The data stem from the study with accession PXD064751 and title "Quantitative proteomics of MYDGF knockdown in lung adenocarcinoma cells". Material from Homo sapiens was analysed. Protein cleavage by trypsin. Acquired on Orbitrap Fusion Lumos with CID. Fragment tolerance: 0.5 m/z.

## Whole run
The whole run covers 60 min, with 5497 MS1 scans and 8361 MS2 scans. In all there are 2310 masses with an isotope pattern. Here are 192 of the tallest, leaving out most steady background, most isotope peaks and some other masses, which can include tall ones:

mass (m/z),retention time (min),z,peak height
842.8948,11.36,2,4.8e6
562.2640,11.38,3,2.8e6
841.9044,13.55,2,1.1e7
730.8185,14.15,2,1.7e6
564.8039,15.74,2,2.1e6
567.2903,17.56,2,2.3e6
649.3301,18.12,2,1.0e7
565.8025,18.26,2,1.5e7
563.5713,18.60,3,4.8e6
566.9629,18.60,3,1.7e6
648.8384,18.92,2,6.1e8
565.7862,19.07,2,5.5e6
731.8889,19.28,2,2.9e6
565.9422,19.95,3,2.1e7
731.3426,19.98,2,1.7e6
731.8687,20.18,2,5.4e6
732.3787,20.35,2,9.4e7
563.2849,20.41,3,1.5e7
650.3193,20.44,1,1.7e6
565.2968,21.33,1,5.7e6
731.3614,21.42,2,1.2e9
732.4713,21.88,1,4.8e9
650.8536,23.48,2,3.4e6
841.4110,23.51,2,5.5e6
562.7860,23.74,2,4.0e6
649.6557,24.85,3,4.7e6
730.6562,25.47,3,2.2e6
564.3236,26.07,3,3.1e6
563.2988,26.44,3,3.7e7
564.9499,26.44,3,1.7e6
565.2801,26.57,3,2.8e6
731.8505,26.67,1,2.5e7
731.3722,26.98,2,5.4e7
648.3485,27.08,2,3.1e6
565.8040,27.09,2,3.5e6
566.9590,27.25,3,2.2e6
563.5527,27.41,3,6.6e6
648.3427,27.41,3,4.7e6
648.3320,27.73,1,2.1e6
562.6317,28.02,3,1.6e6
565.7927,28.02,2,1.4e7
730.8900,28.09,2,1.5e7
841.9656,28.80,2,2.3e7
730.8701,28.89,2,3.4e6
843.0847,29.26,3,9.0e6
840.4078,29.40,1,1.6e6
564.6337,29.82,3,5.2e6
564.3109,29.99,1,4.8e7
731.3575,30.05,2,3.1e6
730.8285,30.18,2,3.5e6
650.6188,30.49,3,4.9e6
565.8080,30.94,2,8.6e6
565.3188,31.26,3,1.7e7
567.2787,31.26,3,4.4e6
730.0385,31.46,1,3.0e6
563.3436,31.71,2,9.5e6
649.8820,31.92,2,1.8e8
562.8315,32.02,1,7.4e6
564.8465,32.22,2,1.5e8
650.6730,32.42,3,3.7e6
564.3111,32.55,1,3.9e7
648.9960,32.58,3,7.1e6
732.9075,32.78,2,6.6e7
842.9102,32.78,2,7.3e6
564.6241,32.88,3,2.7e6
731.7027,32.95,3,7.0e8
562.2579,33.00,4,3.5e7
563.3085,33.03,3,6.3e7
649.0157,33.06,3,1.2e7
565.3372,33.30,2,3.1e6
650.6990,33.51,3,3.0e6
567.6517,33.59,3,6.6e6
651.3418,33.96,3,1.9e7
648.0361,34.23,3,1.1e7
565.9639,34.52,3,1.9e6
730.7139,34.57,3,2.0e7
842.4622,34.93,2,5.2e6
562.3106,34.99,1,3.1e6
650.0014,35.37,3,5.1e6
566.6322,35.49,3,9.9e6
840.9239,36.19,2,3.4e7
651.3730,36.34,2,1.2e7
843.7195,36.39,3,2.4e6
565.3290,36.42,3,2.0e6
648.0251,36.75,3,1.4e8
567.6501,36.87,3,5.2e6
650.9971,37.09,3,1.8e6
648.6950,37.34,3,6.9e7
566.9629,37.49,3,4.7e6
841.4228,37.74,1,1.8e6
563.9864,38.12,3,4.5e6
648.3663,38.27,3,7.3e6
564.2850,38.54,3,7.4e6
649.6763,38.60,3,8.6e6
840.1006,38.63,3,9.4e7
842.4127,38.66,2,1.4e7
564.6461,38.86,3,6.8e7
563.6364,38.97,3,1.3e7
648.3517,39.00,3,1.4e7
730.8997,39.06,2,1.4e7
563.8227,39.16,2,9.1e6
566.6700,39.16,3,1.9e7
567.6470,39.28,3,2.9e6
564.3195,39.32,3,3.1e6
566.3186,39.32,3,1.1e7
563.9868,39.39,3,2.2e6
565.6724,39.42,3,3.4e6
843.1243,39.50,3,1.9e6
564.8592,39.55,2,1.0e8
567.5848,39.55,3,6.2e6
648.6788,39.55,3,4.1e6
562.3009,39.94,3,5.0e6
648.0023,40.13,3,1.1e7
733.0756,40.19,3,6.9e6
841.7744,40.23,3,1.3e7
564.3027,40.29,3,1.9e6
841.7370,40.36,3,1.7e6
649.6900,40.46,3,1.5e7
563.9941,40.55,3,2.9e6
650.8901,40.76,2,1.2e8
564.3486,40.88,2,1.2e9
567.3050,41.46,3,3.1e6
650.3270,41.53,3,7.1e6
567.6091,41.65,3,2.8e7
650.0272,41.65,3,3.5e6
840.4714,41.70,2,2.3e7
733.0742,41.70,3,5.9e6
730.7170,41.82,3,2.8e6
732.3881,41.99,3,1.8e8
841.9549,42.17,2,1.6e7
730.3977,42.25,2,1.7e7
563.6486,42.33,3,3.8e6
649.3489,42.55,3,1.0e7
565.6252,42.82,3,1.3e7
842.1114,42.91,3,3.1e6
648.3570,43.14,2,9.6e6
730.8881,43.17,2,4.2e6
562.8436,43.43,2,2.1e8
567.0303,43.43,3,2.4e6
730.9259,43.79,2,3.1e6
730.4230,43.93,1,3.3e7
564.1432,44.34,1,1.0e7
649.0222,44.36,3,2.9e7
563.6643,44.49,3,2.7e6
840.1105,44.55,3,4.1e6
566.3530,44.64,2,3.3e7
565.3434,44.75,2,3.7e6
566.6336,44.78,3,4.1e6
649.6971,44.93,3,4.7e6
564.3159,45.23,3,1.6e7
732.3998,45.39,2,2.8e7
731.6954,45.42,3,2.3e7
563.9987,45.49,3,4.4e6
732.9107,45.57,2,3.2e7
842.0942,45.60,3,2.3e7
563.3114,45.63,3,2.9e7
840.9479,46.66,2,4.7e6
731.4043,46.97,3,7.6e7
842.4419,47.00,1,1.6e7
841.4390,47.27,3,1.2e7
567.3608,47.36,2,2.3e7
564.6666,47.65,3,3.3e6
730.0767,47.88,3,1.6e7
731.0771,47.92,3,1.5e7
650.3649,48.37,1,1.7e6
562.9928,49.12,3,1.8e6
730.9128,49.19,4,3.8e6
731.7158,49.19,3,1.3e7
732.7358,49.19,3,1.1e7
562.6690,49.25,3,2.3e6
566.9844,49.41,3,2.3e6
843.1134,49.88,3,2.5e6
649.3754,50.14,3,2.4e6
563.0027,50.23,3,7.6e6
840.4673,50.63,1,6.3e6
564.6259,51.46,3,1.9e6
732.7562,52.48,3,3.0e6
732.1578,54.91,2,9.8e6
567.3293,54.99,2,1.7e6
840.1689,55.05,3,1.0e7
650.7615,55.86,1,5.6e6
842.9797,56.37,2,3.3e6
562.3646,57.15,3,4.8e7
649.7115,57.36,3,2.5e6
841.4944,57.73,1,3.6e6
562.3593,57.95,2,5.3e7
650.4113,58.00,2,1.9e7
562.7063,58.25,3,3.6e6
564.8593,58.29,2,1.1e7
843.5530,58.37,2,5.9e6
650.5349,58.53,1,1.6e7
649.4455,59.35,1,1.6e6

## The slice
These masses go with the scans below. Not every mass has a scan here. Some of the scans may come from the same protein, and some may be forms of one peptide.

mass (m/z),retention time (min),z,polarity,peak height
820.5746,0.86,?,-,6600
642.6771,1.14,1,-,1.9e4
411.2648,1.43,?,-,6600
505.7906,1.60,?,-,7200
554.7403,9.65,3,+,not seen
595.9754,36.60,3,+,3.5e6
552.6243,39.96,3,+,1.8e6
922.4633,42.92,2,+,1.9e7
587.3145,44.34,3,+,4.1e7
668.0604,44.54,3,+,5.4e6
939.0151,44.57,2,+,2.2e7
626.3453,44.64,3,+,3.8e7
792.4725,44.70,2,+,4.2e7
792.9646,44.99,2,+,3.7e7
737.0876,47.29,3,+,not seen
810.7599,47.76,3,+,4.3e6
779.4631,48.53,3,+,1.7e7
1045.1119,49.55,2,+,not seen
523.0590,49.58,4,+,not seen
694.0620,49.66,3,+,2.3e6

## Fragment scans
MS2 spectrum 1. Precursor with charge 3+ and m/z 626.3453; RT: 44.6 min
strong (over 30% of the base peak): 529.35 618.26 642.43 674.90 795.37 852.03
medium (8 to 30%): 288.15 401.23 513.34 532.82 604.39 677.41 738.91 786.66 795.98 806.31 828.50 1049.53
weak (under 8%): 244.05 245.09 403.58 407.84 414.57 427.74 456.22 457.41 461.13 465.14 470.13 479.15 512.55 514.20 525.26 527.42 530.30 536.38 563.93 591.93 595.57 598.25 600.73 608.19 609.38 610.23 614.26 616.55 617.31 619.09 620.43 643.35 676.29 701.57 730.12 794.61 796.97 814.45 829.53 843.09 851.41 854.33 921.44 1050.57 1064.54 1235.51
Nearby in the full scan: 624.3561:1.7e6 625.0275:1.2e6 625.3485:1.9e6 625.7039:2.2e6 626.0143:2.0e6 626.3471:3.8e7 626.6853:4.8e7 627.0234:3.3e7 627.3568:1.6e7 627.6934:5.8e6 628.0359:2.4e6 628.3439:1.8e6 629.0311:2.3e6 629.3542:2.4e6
Explained peaks: [(288.15, "y2"), (401.23, "y3"), (529.35, "y4"), (642.43, "y5"), (828.50, "y6"), (536.38, "y8^2"), (600.73, "y9^2"), (677.41, "b4"), (806.31, "b5"), (921.44, "b6"), (1049.53, "b7"), (525.26, "b7^2"), (1235.51, "b8"), (618.26, "b8^2"), (674.90, "b9^2"), (738.91, "b10^2"), (795.37, "b11^2"), (852.03, "b12^2"), (786.66, "b11-18^2"), (530.30, "y4 isotope"), (643.35, "y5 isotope"), (829.53, "y6 isotope"), (1050.57, "b7 isotope")]
Putative peptide: (+229.16)-QVGYEDQWLQLLR, 0.99
Protein: Multifunctional procollagen lysine hydroxylase and glycosyltransferase LH3 (PLOD3, O60568)

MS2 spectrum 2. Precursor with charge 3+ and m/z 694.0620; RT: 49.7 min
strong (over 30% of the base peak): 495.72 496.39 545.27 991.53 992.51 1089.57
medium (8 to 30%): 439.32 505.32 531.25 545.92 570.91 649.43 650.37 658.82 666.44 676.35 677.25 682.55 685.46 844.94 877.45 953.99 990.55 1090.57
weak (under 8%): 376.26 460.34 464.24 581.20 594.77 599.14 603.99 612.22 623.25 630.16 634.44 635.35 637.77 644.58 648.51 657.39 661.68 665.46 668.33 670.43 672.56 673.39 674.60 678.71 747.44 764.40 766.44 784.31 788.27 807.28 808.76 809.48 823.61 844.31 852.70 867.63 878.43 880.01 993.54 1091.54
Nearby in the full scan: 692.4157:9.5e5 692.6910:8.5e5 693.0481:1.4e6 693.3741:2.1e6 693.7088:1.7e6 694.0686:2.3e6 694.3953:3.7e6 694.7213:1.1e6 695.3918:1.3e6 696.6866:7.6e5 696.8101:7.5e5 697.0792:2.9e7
Explained peaks: [(464.24, "y4"), (634.44, "y6"), (747.44, "y7"), (991.53, "y9"), (496.39, "y9^2"), (545.92, "y10^2"), (658.82, "y12^2"), (764.40, "b4"), (877.45, "b5"), (990.55, "b6"), (1089.57, "b7"), (844.94, "b13^2"), (880.01, "b14^2"), (953.99, "b15^2"), (676.35, "b3-17"), (439.32, "b5^2 or y8-17^2"), (677.25, "b3-17 isotope"), (878.43, "b5 isotope"), (992.51, "y9 isotope")]
Putative peptide: (+229.16)-WNYALLVPM(+15.99)LGLAAFR, 0.90
Protein: Coiled-coil domain-containing protein 127 (CCDC127, Q96BQ5)

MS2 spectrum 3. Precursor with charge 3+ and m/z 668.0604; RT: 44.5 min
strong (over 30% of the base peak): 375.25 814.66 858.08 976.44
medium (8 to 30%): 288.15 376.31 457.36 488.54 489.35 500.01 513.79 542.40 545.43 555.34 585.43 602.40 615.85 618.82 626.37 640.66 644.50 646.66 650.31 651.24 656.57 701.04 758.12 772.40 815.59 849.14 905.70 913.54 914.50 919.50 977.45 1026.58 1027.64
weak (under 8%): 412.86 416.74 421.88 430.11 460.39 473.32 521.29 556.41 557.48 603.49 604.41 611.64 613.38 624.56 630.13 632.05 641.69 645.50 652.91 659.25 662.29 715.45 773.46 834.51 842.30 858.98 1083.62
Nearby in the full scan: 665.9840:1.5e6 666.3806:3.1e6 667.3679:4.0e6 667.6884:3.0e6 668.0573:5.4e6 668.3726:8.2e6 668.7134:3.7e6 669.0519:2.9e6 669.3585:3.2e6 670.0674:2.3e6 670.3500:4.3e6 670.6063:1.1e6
Explained peaks: [(288.15, "y2"), (375.25, "y3"), (602.40, "y5"), (715.45, "y6"), (772.40, "y7"), (919.50, "y8"), (460.39, "y8^2"), (976.44, "y9"), (545.43, "y10^2"), (555.34, "b3"), (626.37, "b4"), (913.54, "b7"), (457.36, "b7^2"), (1026.58, "b8"), (513.79, "b8^2"), (1083.62, "b9"), (542.40, "b9^2"), (615.85, "b10^2"), (644.50, "b11^2"), (701.04, "b12^2"), (758.12, "b13^2"), (814.66, "b14^2"), (858.08, "b15^2"), (849.14, "b15-18^2"), (905.70, "b16-18^2"), (376.31, "y3 isotope"), (603.49, "y5 isotope"), (773.46, "y7 isotope"), (977.45, "y9 isotope"), (1027.64, "b8 isotope")]
Putative peptide: (+229.16)-ILVATDAIGM(+15.99)GLNLSIR, 0.99
Protein: ATP-dependent RNA helicase SUPV3L1, mitochondrial (SUPV3L1, Q8IYB8)

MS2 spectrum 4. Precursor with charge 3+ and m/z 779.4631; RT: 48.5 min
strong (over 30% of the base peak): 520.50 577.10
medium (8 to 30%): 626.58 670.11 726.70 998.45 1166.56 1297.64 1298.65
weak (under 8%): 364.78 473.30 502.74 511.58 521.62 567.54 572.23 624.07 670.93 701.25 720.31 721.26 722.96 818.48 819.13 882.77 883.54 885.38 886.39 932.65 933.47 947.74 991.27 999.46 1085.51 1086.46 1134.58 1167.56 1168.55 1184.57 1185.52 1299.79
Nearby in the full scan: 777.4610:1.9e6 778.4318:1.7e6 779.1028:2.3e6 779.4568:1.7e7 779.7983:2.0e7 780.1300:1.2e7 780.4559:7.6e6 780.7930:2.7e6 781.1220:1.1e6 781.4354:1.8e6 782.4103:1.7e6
Explained peaks: [(473.30, "y2"), (364.78, "y4^2"), (520.50, "y7^2"), (577.10, "y8^2"), (626.58, "y9^2"), (670.11, "y10^2"), (726.70, "y11^2"), (991.27, "y16^2"), (701.25, "b6"), (885.38, "b8"), (998.45, "b9"), (1085.51, "b10"), (1184.57, "b11"), (1297.64, "b12"), (932.65, "b17^2"), (1166.56, "b11-18"), (886.39, "b8 isotope"), (999.46, "b9 isotope"), (1086.46, "b10 isotope"), (1167.56, "b11-18 isotope"), (1185.52, "b11 isotope"), (1298.65, "b12 isotope")]
Putative peptide: (+42.01)-AELSEEALLSVLPTIRVPK(+229.16), 0.99
Protein: Ubiquitin carboxyl-terminal hydrolase 5 (USP5, P45974)

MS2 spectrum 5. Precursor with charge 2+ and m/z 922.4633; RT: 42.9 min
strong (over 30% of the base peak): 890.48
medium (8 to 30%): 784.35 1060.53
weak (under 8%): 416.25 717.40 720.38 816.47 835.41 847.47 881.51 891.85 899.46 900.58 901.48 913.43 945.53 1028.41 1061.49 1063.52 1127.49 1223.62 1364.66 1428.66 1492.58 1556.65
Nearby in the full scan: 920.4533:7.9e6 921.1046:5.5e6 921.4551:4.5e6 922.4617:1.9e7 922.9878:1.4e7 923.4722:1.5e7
Explained peaks: [(784.35, "y6"), (416.25, "b1"), (717.40, "b4"), (816.47, "b5"), (945.53, "b6"), (1060.53, "b7"), (881.51, "y7-18"), (913.43, "parent-18^2"), (1061.49, "b7 isotope")]
Putative peptide: (+229.16)-WSTLVEDYGM(+15.99)ELR, 0.99
Protein: 26S proteasome non-ATPase regulatory subunit 12 (PSMD12, O00232)

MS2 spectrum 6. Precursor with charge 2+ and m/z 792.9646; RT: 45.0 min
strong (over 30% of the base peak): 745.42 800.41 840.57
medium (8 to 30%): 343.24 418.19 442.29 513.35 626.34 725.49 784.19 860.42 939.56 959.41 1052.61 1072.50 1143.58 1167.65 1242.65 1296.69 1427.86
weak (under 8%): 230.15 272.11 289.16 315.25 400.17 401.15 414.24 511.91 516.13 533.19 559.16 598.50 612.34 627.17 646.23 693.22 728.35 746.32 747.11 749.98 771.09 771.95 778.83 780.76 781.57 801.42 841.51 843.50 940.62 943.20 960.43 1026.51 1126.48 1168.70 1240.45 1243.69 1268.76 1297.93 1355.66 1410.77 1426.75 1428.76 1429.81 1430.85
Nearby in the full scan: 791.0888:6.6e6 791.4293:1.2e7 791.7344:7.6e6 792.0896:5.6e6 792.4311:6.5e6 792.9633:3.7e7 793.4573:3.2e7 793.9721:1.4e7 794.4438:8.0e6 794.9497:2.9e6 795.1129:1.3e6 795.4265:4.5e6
Explained peaks: [(289.16, "y2"), (418.19, "y3"), (533.19, "y4"), (646.23, "y5"), (745.42, "y6"), (860.42, "y7"), (959.41, "y8"), (1072.50, "y9"), (1143.58, "y10"), (1242.65, "y11"), (343.24, "b1"), (442.29, "b2"), (513.35, "b3"), (626.34, "b4"), (725.49, "b5"), (840.57, "b6"), (939.56, "b7"), (1052.61, "b8"), (1167.65, "b9"), (1296.69, "b10"), (1410.77, "b11"), (272.11, "y2-17"), (400.17, "y3-18"), (315.25, "a1"), (414.24, "a2"), (784.19, "parent-18^2"), (627.17, "b4 isotope"), (746.32, "y6 isotope"), (841.51, "b6 isotope"), (940.62, "b7 isotope"), (960.43, "y8 isotope"), (1168.70, "b9 isotope"), (1243.69, "y11 isotope")]
Putative peptide: (+229.16)-LVAIVDVIDQ(+0.98)NR, 0.98
Protein: Large ribosomal subunit protein eL14 (RPL14, P50914)

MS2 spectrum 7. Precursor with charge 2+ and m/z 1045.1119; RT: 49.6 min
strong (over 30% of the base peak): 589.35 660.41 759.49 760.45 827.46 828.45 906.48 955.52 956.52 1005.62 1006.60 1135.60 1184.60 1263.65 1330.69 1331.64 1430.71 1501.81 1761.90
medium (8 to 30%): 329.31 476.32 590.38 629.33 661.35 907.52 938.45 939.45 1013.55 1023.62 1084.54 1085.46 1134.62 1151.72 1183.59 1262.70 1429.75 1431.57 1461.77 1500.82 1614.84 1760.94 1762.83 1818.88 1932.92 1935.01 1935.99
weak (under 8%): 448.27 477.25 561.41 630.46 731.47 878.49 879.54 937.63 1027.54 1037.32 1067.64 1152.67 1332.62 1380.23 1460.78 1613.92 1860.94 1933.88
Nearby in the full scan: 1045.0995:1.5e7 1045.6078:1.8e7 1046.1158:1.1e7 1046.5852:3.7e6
Explained peaks: [(629.33, "y5"), (827.46, "y7"), (955.52, "y8"), (1084.54, "y9"), (1183.59, "y10"), (1330.69, "y11"), (1429.75, "y12"), (1500.82, "y13"), (1613.92, "y14"), (1760.94, "y15"), (329.31, "b1"), (476.32, "b2"), (589.35, "b3"), (660.41, "b4"), (759.49, "b5"), (906.48, "b6"), (1005.62, "b7"), (1134.62, "b8"), (1262.70, "b9"), (1460.78, "b11"), (937.63, "y8-18"), (938.45, "y8-17"), (1067.64, "y9-17"), (448.27, "a2"), (561.41, "a3"), (731.47, "a5"), (878.49, "a6"), (477.25, "b2 isotope"), (590.38, "b3 isotope"), (630.46, "y5 isotope"), (661.35, "b4 isotope"), (760.45, "b5 isotope"), (907.52, "b6 isotope"), (939.45, "y8-17 isotope")]
Putative peptide: (+229.16)-VFLAVFVEQPTPFLPR, 0.99
Protein: Multifunctional procollagen lysine hydroxylase and glycosyltransferase LH3 (PLOD3, O60568)

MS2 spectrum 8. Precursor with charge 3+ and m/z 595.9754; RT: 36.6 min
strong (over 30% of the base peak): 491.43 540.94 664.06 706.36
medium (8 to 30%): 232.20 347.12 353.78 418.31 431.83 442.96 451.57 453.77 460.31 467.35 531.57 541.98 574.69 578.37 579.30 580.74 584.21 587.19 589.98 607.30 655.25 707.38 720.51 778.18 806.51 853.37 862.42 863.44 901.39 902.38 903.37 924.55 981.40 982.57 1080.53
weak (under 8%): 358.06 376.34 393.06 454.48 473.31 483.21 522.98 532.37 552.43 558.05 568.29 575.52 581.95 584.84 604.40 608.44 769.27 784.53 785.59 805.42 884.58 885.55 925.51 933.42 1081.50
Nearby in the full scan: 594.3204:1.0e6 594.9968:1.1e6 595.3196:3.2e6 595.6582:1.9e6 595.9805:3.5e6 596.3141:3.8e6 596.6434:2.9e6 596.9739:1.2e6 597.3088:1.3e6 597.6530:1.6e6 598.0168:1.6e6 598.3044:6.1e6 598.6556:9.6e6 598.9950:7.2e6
Explained peaks: [(232.20, "y2"), (347.12, "y3"), (460.31, "y4"), (607.30, "y5"), (706.36, "y6"), (353.78, "y6^2"), (805.42, "y7"), (862.42, "y8"), (431.83, "y8^2"), (933.42, "y9"), (467.35, "y9^2"), (655.25, "b3"), (853.37, "b5"), (924.55, "b6"), (981.40, "b7"), (491.43, "b7^2"), (1080.53, "b8"), (540.94, "b8^2"), (664.06, "b10^2"), (720.51, "b11^2"), (778.18, "b12^2"), (806.51, "b13^2"), (589.98, "parent-18^3"), (608.44, "y5 isotope"), (707.38, "y6 isotope"), (863.44, "y8 isotope"), (925.51, "b6 isotope"), (982.57, "b7 isotope"), (1081.50, "b8 isotope")]
Putative peptide: (+229.16)-FYDPTAGVVM(+15.99)LDGR, 0.99
Protein: Mitochondrial potassium channel ATP-binding subunit (ABCB8, Q9NUT2)

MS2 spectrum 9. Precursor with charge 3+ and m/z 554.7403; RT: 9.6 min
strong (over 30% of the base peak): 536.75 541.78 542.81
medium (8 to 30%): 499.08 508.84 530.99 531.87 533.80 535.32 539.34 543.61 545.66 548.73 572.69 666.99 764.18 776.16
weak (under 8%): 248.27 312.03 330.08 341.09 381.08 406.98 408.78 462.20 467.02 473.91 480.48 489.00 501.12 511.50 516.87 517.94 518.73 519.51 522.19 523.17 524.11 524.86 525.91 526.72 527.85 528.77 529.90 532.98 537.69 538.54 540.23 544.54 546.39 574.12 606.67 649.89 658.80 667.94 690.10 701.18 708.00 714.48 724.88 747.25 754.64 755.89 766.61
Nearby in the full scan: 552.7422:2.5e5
Explained peaks: none made
Putative peptide: no reliable match

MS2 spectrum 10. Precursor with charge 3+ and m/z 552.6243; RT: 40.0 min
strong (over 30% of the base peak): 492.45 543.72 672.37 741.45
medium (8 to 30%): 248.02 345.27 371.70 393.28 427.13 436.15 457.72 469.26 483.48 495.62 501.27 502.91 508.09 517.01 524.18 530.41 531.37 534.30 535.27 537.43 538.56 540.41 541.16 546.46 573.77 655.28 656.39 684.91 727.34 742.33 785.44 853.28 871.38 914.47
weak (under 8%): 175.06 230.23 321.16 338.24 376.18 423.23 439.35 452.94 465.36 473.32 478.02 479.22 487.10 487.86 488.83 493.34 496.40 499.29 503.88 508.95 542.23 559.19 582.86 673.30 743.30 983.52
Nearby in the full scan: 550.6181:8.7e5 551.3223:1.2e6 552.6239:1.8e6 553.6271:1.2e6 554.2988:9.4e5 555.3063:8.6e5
Explained peaks: [(175.06, "y1"), (345.27, "y3"), (655.28, "y5"), (371.70, "y6^2"), (871.38, "y7"), (436.15, "y7^2"), (559.19, "b3"), (672.37, "b4"), (785.44, "b5"), (914.47, "b6"), (457.72, "b6^2"), (501.27, "b7^2"), (582.86, "b8^2"), (656.39, "b9^2"), (684.91, "b10^2"), (741.45, "b11^2"), (540.41, "y9-18^2"), (983.52, "b7-18"), (573.77, "b8-18^2"), (531.37, "a3"), (492.45, "b7-18^2 or y8^2"), (673.30, "b4 isotope")]
Putative peptide: (+229.16)-VDDLLESYM(+15.99)GIR, 0.99
Protein: PDZ domain-containing protein GIPC1 (GIPC1, O14908) (or a close relative)

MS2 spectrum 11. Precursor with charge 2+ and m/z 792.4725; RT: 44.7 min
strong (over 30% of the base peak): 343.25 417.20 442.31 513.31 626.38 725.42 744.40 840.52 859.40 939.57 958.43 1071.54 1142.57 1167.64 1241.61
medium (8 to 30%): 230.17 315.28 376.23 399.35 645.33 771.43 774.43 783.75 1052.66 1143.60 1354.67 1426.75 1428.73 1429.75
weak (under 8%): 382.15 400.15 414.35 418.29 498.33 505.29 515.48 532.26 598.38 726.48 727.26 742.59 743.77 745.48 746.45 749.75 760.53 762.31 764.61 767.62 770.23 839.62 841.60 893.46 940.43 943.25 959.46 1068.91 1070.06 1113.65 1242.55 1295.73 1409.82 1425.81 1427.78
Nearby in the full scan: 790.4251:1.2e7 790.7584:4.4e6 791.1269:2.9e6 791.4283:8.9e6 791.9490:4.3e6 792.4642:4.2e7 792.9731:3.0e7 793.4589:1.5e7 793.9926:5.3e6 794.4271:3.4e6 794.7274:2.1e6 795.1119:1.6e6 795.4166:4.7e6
Relative to scan 6, the neutral mass is about 0.98 Da lighter. The peaks in common include scan 6's b2, b3, b4, b5, b6, b7, b8 and b9.
Explained peaks: [(417.20, "y3"), (532.26, "y4"), (645.33, "y5"), (744.40, "y6"), (859.40, "y7"), (958.43, "y8"), (1071.54, "y9"), (1142.57, "y10"), (1241.61, "y11"), (343.25, "b1"), (442.31, "b2"), (513.31, "b3"), (626.38, "b4"), (725.42, "b5"), (840.52, "b6"), (939.57, "b7"), (1052.66, "b8"), (1167.64, "b9"), (1295.73, "b10"), (1409.82, "b11"), (727.26, "y6-17"), (315.28, "a1"), (414.35, "a2"), (598.38, "a4"), (783.75, "parent-18^2"), (418.29, "y3 isotope"), (745.48, "y6 isotope"), (841.60, "b6 isotope"), (959.46, "y8 isotope"), (1143.60, "y10 isotope"), (1242.55, "y11 isotope")]
Putative peptide: (+229.16)-LVAIVDVIDQNR, 0.99
Protein: Large ribosomal subunit protein eL14 (RPL14, P50914)

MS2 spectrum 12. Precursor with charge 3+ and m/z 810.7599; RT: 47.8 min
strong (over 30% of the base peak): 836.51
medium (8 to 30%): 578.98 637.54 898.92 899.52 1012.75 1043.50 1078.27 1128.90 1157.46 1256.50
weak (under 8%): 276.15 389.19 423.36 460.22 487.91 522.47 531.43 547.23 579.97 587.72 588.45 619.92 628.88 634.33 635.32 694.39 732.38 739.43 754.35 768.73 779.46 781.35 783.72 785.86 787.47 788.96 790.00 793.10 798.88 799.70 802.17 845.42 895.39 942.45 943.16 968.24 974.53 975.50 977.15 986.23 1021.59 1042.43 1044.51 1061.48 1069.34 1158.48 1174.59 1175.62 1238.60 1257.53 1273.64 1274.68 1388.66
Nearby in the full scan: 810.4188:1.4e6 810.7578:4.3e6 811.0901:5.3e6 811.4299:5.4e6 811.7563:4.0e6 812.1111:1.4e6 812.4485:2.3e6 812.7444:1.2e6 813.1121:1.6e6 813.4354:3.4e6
Explained peaks: [(276.15, "y2"), (389.19, "y3"), (460.22, "y4"), (547.23, "y5"), (634.33, "y6"), (781.35, "y7"), (895.39, "y8"), (1042.43, "y9"), (1157.46, "y10"), (1256.50, "y11"), (732.38, "b4"), (845.42, "b5"), (974.53, "b6"), (1061.48, "b7"), (1174.59, "b8"), (1273.64, "b9"), (637.54, "b9^2"), (1388.66, "b10"), (898.92, "b13^2"), (942.45, "b14^2"), (1021.59, "b16^2"), (1078.27, "b17^2"), (1128.90, "b18^2"), (1043.50, "b7-18"), (1012.75, "b16-18^2"), (578.98, "y10^2 or b8-18^2"), (635.32, "y6 isotope"), (975.50, "b6 isotope"), (1158.48, "y10 isotope"), (1175.62, "b8 isotope"), (1257.53, "y11 isotope"), (1274.68, "b9 isotope")]
Putative peptide: (+229.16)-IFNQLESIVDFNM(+15.99)SSALTR, 0.99
Protein: Zinc finger FYVE domain-containing protein 16 (ZFYVE16, Q7Z3T8)

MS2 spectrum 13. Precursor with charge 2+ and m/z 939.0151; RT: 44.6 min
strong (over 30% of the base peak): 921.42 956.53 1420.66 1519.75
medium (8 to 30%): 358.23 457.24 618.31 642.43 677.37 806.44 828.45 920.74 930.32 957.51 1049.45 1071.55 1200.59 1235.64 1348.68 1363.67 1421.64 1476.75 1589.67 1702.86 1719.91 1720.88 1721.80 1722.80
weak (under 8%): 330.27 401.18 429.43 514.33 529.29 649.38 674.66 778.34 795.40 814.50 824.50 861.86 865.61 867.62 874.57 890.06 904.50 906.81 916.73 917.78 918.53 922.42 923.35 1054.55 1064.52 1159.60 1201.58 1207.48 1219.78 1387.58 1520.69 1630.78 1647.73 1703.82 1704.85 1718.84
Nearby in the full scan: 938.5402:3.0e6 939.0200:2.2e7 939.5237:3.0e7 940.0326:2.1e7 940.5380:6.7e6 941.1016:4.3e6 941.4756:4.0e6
The same neutral mass as scan 1, at another charge and at about the same time. Shared peaks include that scan's b5, b6, b7, b8, y3, y4, y5 and y6.
Explained peaks: [(401.18, "y3"), (529.29, "y4"), (642.43, "y5"), (828.45, "y6"), (956.53, "y7"), (1071.55, "y8"), (1200.59, "y9"), (1363.67, "y10"), (1420.66, "y11"), (1519.75, "y12"), (358.23, "b1"), (457.24, "b2"), (514.33, "b3"), (677.37, "b4"), (806.44, "b5"), (921.42, "b6"), (1049.45, "b7"), (1235.64, "b8"), (1348.68, "b9"), (1476.75, "b10"), (1589.67, "b11"), (1702.86, "b12"), (1054.55, "y8-17"), (904.50, "b6-17"), (330.27, "a1"), (649.38, "a4"), (778.34, "a5"), (1207.48, "a8"), (922.42, "b6 isotope"), (957.51, "y7 isotope"), (1201.58, "y9 isotope"), (1421.64, "y11 isotope"), (1520.69, "y12 isotope"), (1703.82, "b12 isotope")]
Putative peptide: (+229.16)-QVGYEDQWLQLLR, 0.99
Protein: Multifunctional procollagen lysine hydroxylase and glycosyltransferase LH3 (PLOD3, O60568)

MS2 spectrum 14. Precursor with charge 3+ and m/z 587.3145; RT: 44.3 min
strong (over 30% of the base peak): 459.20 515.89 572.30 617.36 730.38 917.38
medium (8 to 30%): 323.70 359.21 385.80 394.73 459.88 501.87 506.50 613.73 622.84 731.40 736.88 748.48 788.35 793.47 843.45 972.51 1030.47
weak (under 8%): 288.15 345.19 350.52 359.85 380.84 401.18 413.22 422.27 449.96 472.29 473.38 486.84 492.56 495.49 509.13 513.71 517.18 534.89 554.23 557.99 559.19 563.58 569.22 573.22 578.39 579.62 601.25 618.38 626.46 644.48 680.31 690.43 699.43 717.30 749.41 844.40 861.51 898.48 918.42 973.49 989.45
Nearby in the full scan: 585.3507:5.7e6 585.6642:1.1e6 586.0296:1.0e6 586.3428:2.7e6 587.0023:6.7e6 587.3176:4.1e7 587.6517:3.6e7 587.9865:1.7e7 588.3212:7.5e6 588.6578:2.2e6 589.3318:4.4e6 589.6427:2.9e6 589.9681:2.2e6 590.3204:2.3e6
Explained peaks: none made
Putative peptide: no reliable match

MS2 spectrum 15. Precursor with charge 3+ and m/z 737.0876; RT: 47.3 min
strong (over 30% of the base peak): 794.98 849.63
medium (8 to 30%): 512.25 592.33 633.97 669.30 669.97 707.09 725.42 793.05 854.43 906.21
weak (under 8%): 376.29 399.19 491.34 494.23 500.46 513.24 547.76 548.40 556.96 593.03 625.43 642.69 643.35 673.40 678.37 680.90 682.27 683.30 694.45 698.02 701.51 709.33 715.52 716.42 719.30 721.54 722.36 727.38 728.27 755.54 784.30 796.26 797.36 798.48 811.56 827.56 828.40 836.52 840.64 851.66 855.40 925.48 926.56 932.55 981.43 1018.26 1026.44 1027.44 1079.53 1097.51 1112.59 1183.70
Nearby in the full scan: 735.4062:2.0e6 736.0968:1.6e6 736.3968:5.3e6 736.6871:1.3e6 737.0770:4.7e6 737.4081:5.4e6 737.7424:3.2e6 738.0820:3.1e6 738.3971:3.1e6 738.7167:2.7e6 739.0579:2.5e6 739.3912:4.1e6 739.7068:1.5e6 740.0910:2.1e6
Explained peaks: [(399.19, "y3"), (512.25, "y4"), (625.43, "y5"), (797.36, "y7"), (854.43, "y8"), (925.48, "y9"), (1026.44, "y10"), (1097.51, "y11"), (727.38, "b5"), (1112.59, "b9"), (1183.70, "b10"), (592.33, "b10^2"), (678.37, "b12^2"), (707.09, "b13^2"), (793.05, "b15^2"), (849.63, "b16^2"), (906.21, "b17^2"), (494.23, "y4-18"), (633.97, "b11-18^2"), (669.30, "b12-18^2"), (513.24, "y4 isotope"), (855.40, "y8 isotope"), (926.56, "y9 isotope"), (1027.44, "y10 isotope")]
Putative peptide: (+229.16)-AAELIANSLATAGDGLIE(-18.01)LR, 0.85; something else, 0.15
Protein: Prohibitin 1 (PHB1, P35232)

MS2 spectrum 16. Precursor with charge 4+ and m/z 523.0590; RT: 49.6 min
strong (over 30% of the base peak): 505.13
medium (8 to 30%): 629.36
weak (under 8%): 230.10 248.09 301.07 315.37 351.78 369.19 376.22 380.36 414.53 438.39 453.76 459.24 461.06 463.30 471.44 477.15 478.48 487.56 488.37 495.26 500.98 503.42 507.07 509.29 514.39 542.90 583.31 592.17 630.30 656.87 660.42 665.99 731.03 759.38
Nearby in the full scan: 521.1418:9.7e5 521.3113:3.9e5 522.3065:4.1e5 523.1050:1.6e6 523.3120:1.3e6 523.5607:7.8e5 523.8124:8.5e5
Same neutral mass as scan 7, in a different charge state and at about the same time. The peaks in common include that scan's b4, b5 and y5.
Explained peaks: [(629.36, "y5"), (315.37, "y5^2"), (478.48, "y8^2"), (542.90, "y9^2"), (665.99, "y11^2"), (660.42, "b4"), (759.38, "b5"), (514.39, "y4-18"), (630.30, "y5 isotope")]
Putative peptide: (+229.16)-VFLAVFVEQPTPFLPR, 0.90
Protein: Multifunctional procollagen lysine hydroxylase and glycosyltransferase LH3 (PLOD3, O60568)

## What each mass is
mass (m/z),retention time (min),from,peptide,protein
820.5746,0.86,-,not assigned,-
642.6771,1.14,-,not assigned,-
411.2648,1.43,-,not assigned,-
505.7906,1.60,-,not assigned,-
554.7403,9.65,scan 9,not assigned,-
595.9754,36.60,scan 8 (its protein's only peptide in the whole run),(+229.16)-FYDPTAGVVM(+15.99)LDGR,ABCB8 (rests on one peptide)
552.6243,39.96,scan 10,(+229.16)-VDDLLESYM(+15.99)GIR,GIPC1 (or a close relative)
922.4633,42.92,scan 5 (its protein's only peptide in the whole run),(+229.16)-WSTLVEDYGM(+15.99)ELR,PSMD12 (rests on one peptide)
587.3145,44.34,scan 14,not assigned,-
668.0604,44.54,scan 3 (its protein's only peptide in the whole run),(+229.16)-ILVATDAIGM(+15.99)GLNLSIR,SUPV3L1 (rests on one peptide)
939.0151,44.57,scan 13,(+229.16)-QVGYEDQWLQLLR,PLOD3
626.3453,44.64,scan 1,(+229.16)-QVGYEDQWLQLLR,PLOD3
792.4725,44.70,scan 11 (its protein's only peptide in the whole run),(+229.16)-LVAIVDVIDQNR,RPL14 (rests on one peptide)
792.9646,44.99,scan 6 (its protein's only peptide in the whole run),(+229.16)-LVAIVDVIDQ(+0.98)NR,RPL14 (rests on one peptide)
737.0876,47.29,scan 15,(+229.16)-AAELIANSLATAGDGLIE(-18.01)LR,PHB1
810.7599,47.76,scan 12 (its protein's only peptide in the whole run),(+229.16)-IFNQLESIVDFNM(+15.99)SSALTR,ZFYVE16 (rests on one peptide)
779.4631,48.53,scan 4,(+42.01)-AELSEEALLSVLPTIRVPK(+229.16),USP5
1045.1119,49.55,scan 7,(+229.16)-VFLAVFVEQPTPFLPR,PLOD3
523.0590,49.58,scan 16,(+229.16)-VFLAVFVEQPTPFLPR,PLOD3
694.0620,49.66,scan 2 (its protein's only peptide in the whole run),(+229.16)-WNYALLVPM(+15.99)LGLAAFR,CCDC127 (rests on one peptide)

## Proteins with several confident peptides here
- Scans 1, 7, 13 and 16: 2 peptides of Multifunctional procollagen lysine hydroxylase and glycosyltransferase LH3 (PLOD3, O60568). These scans cover residues 298-313 and 616-628 of its 738 residues.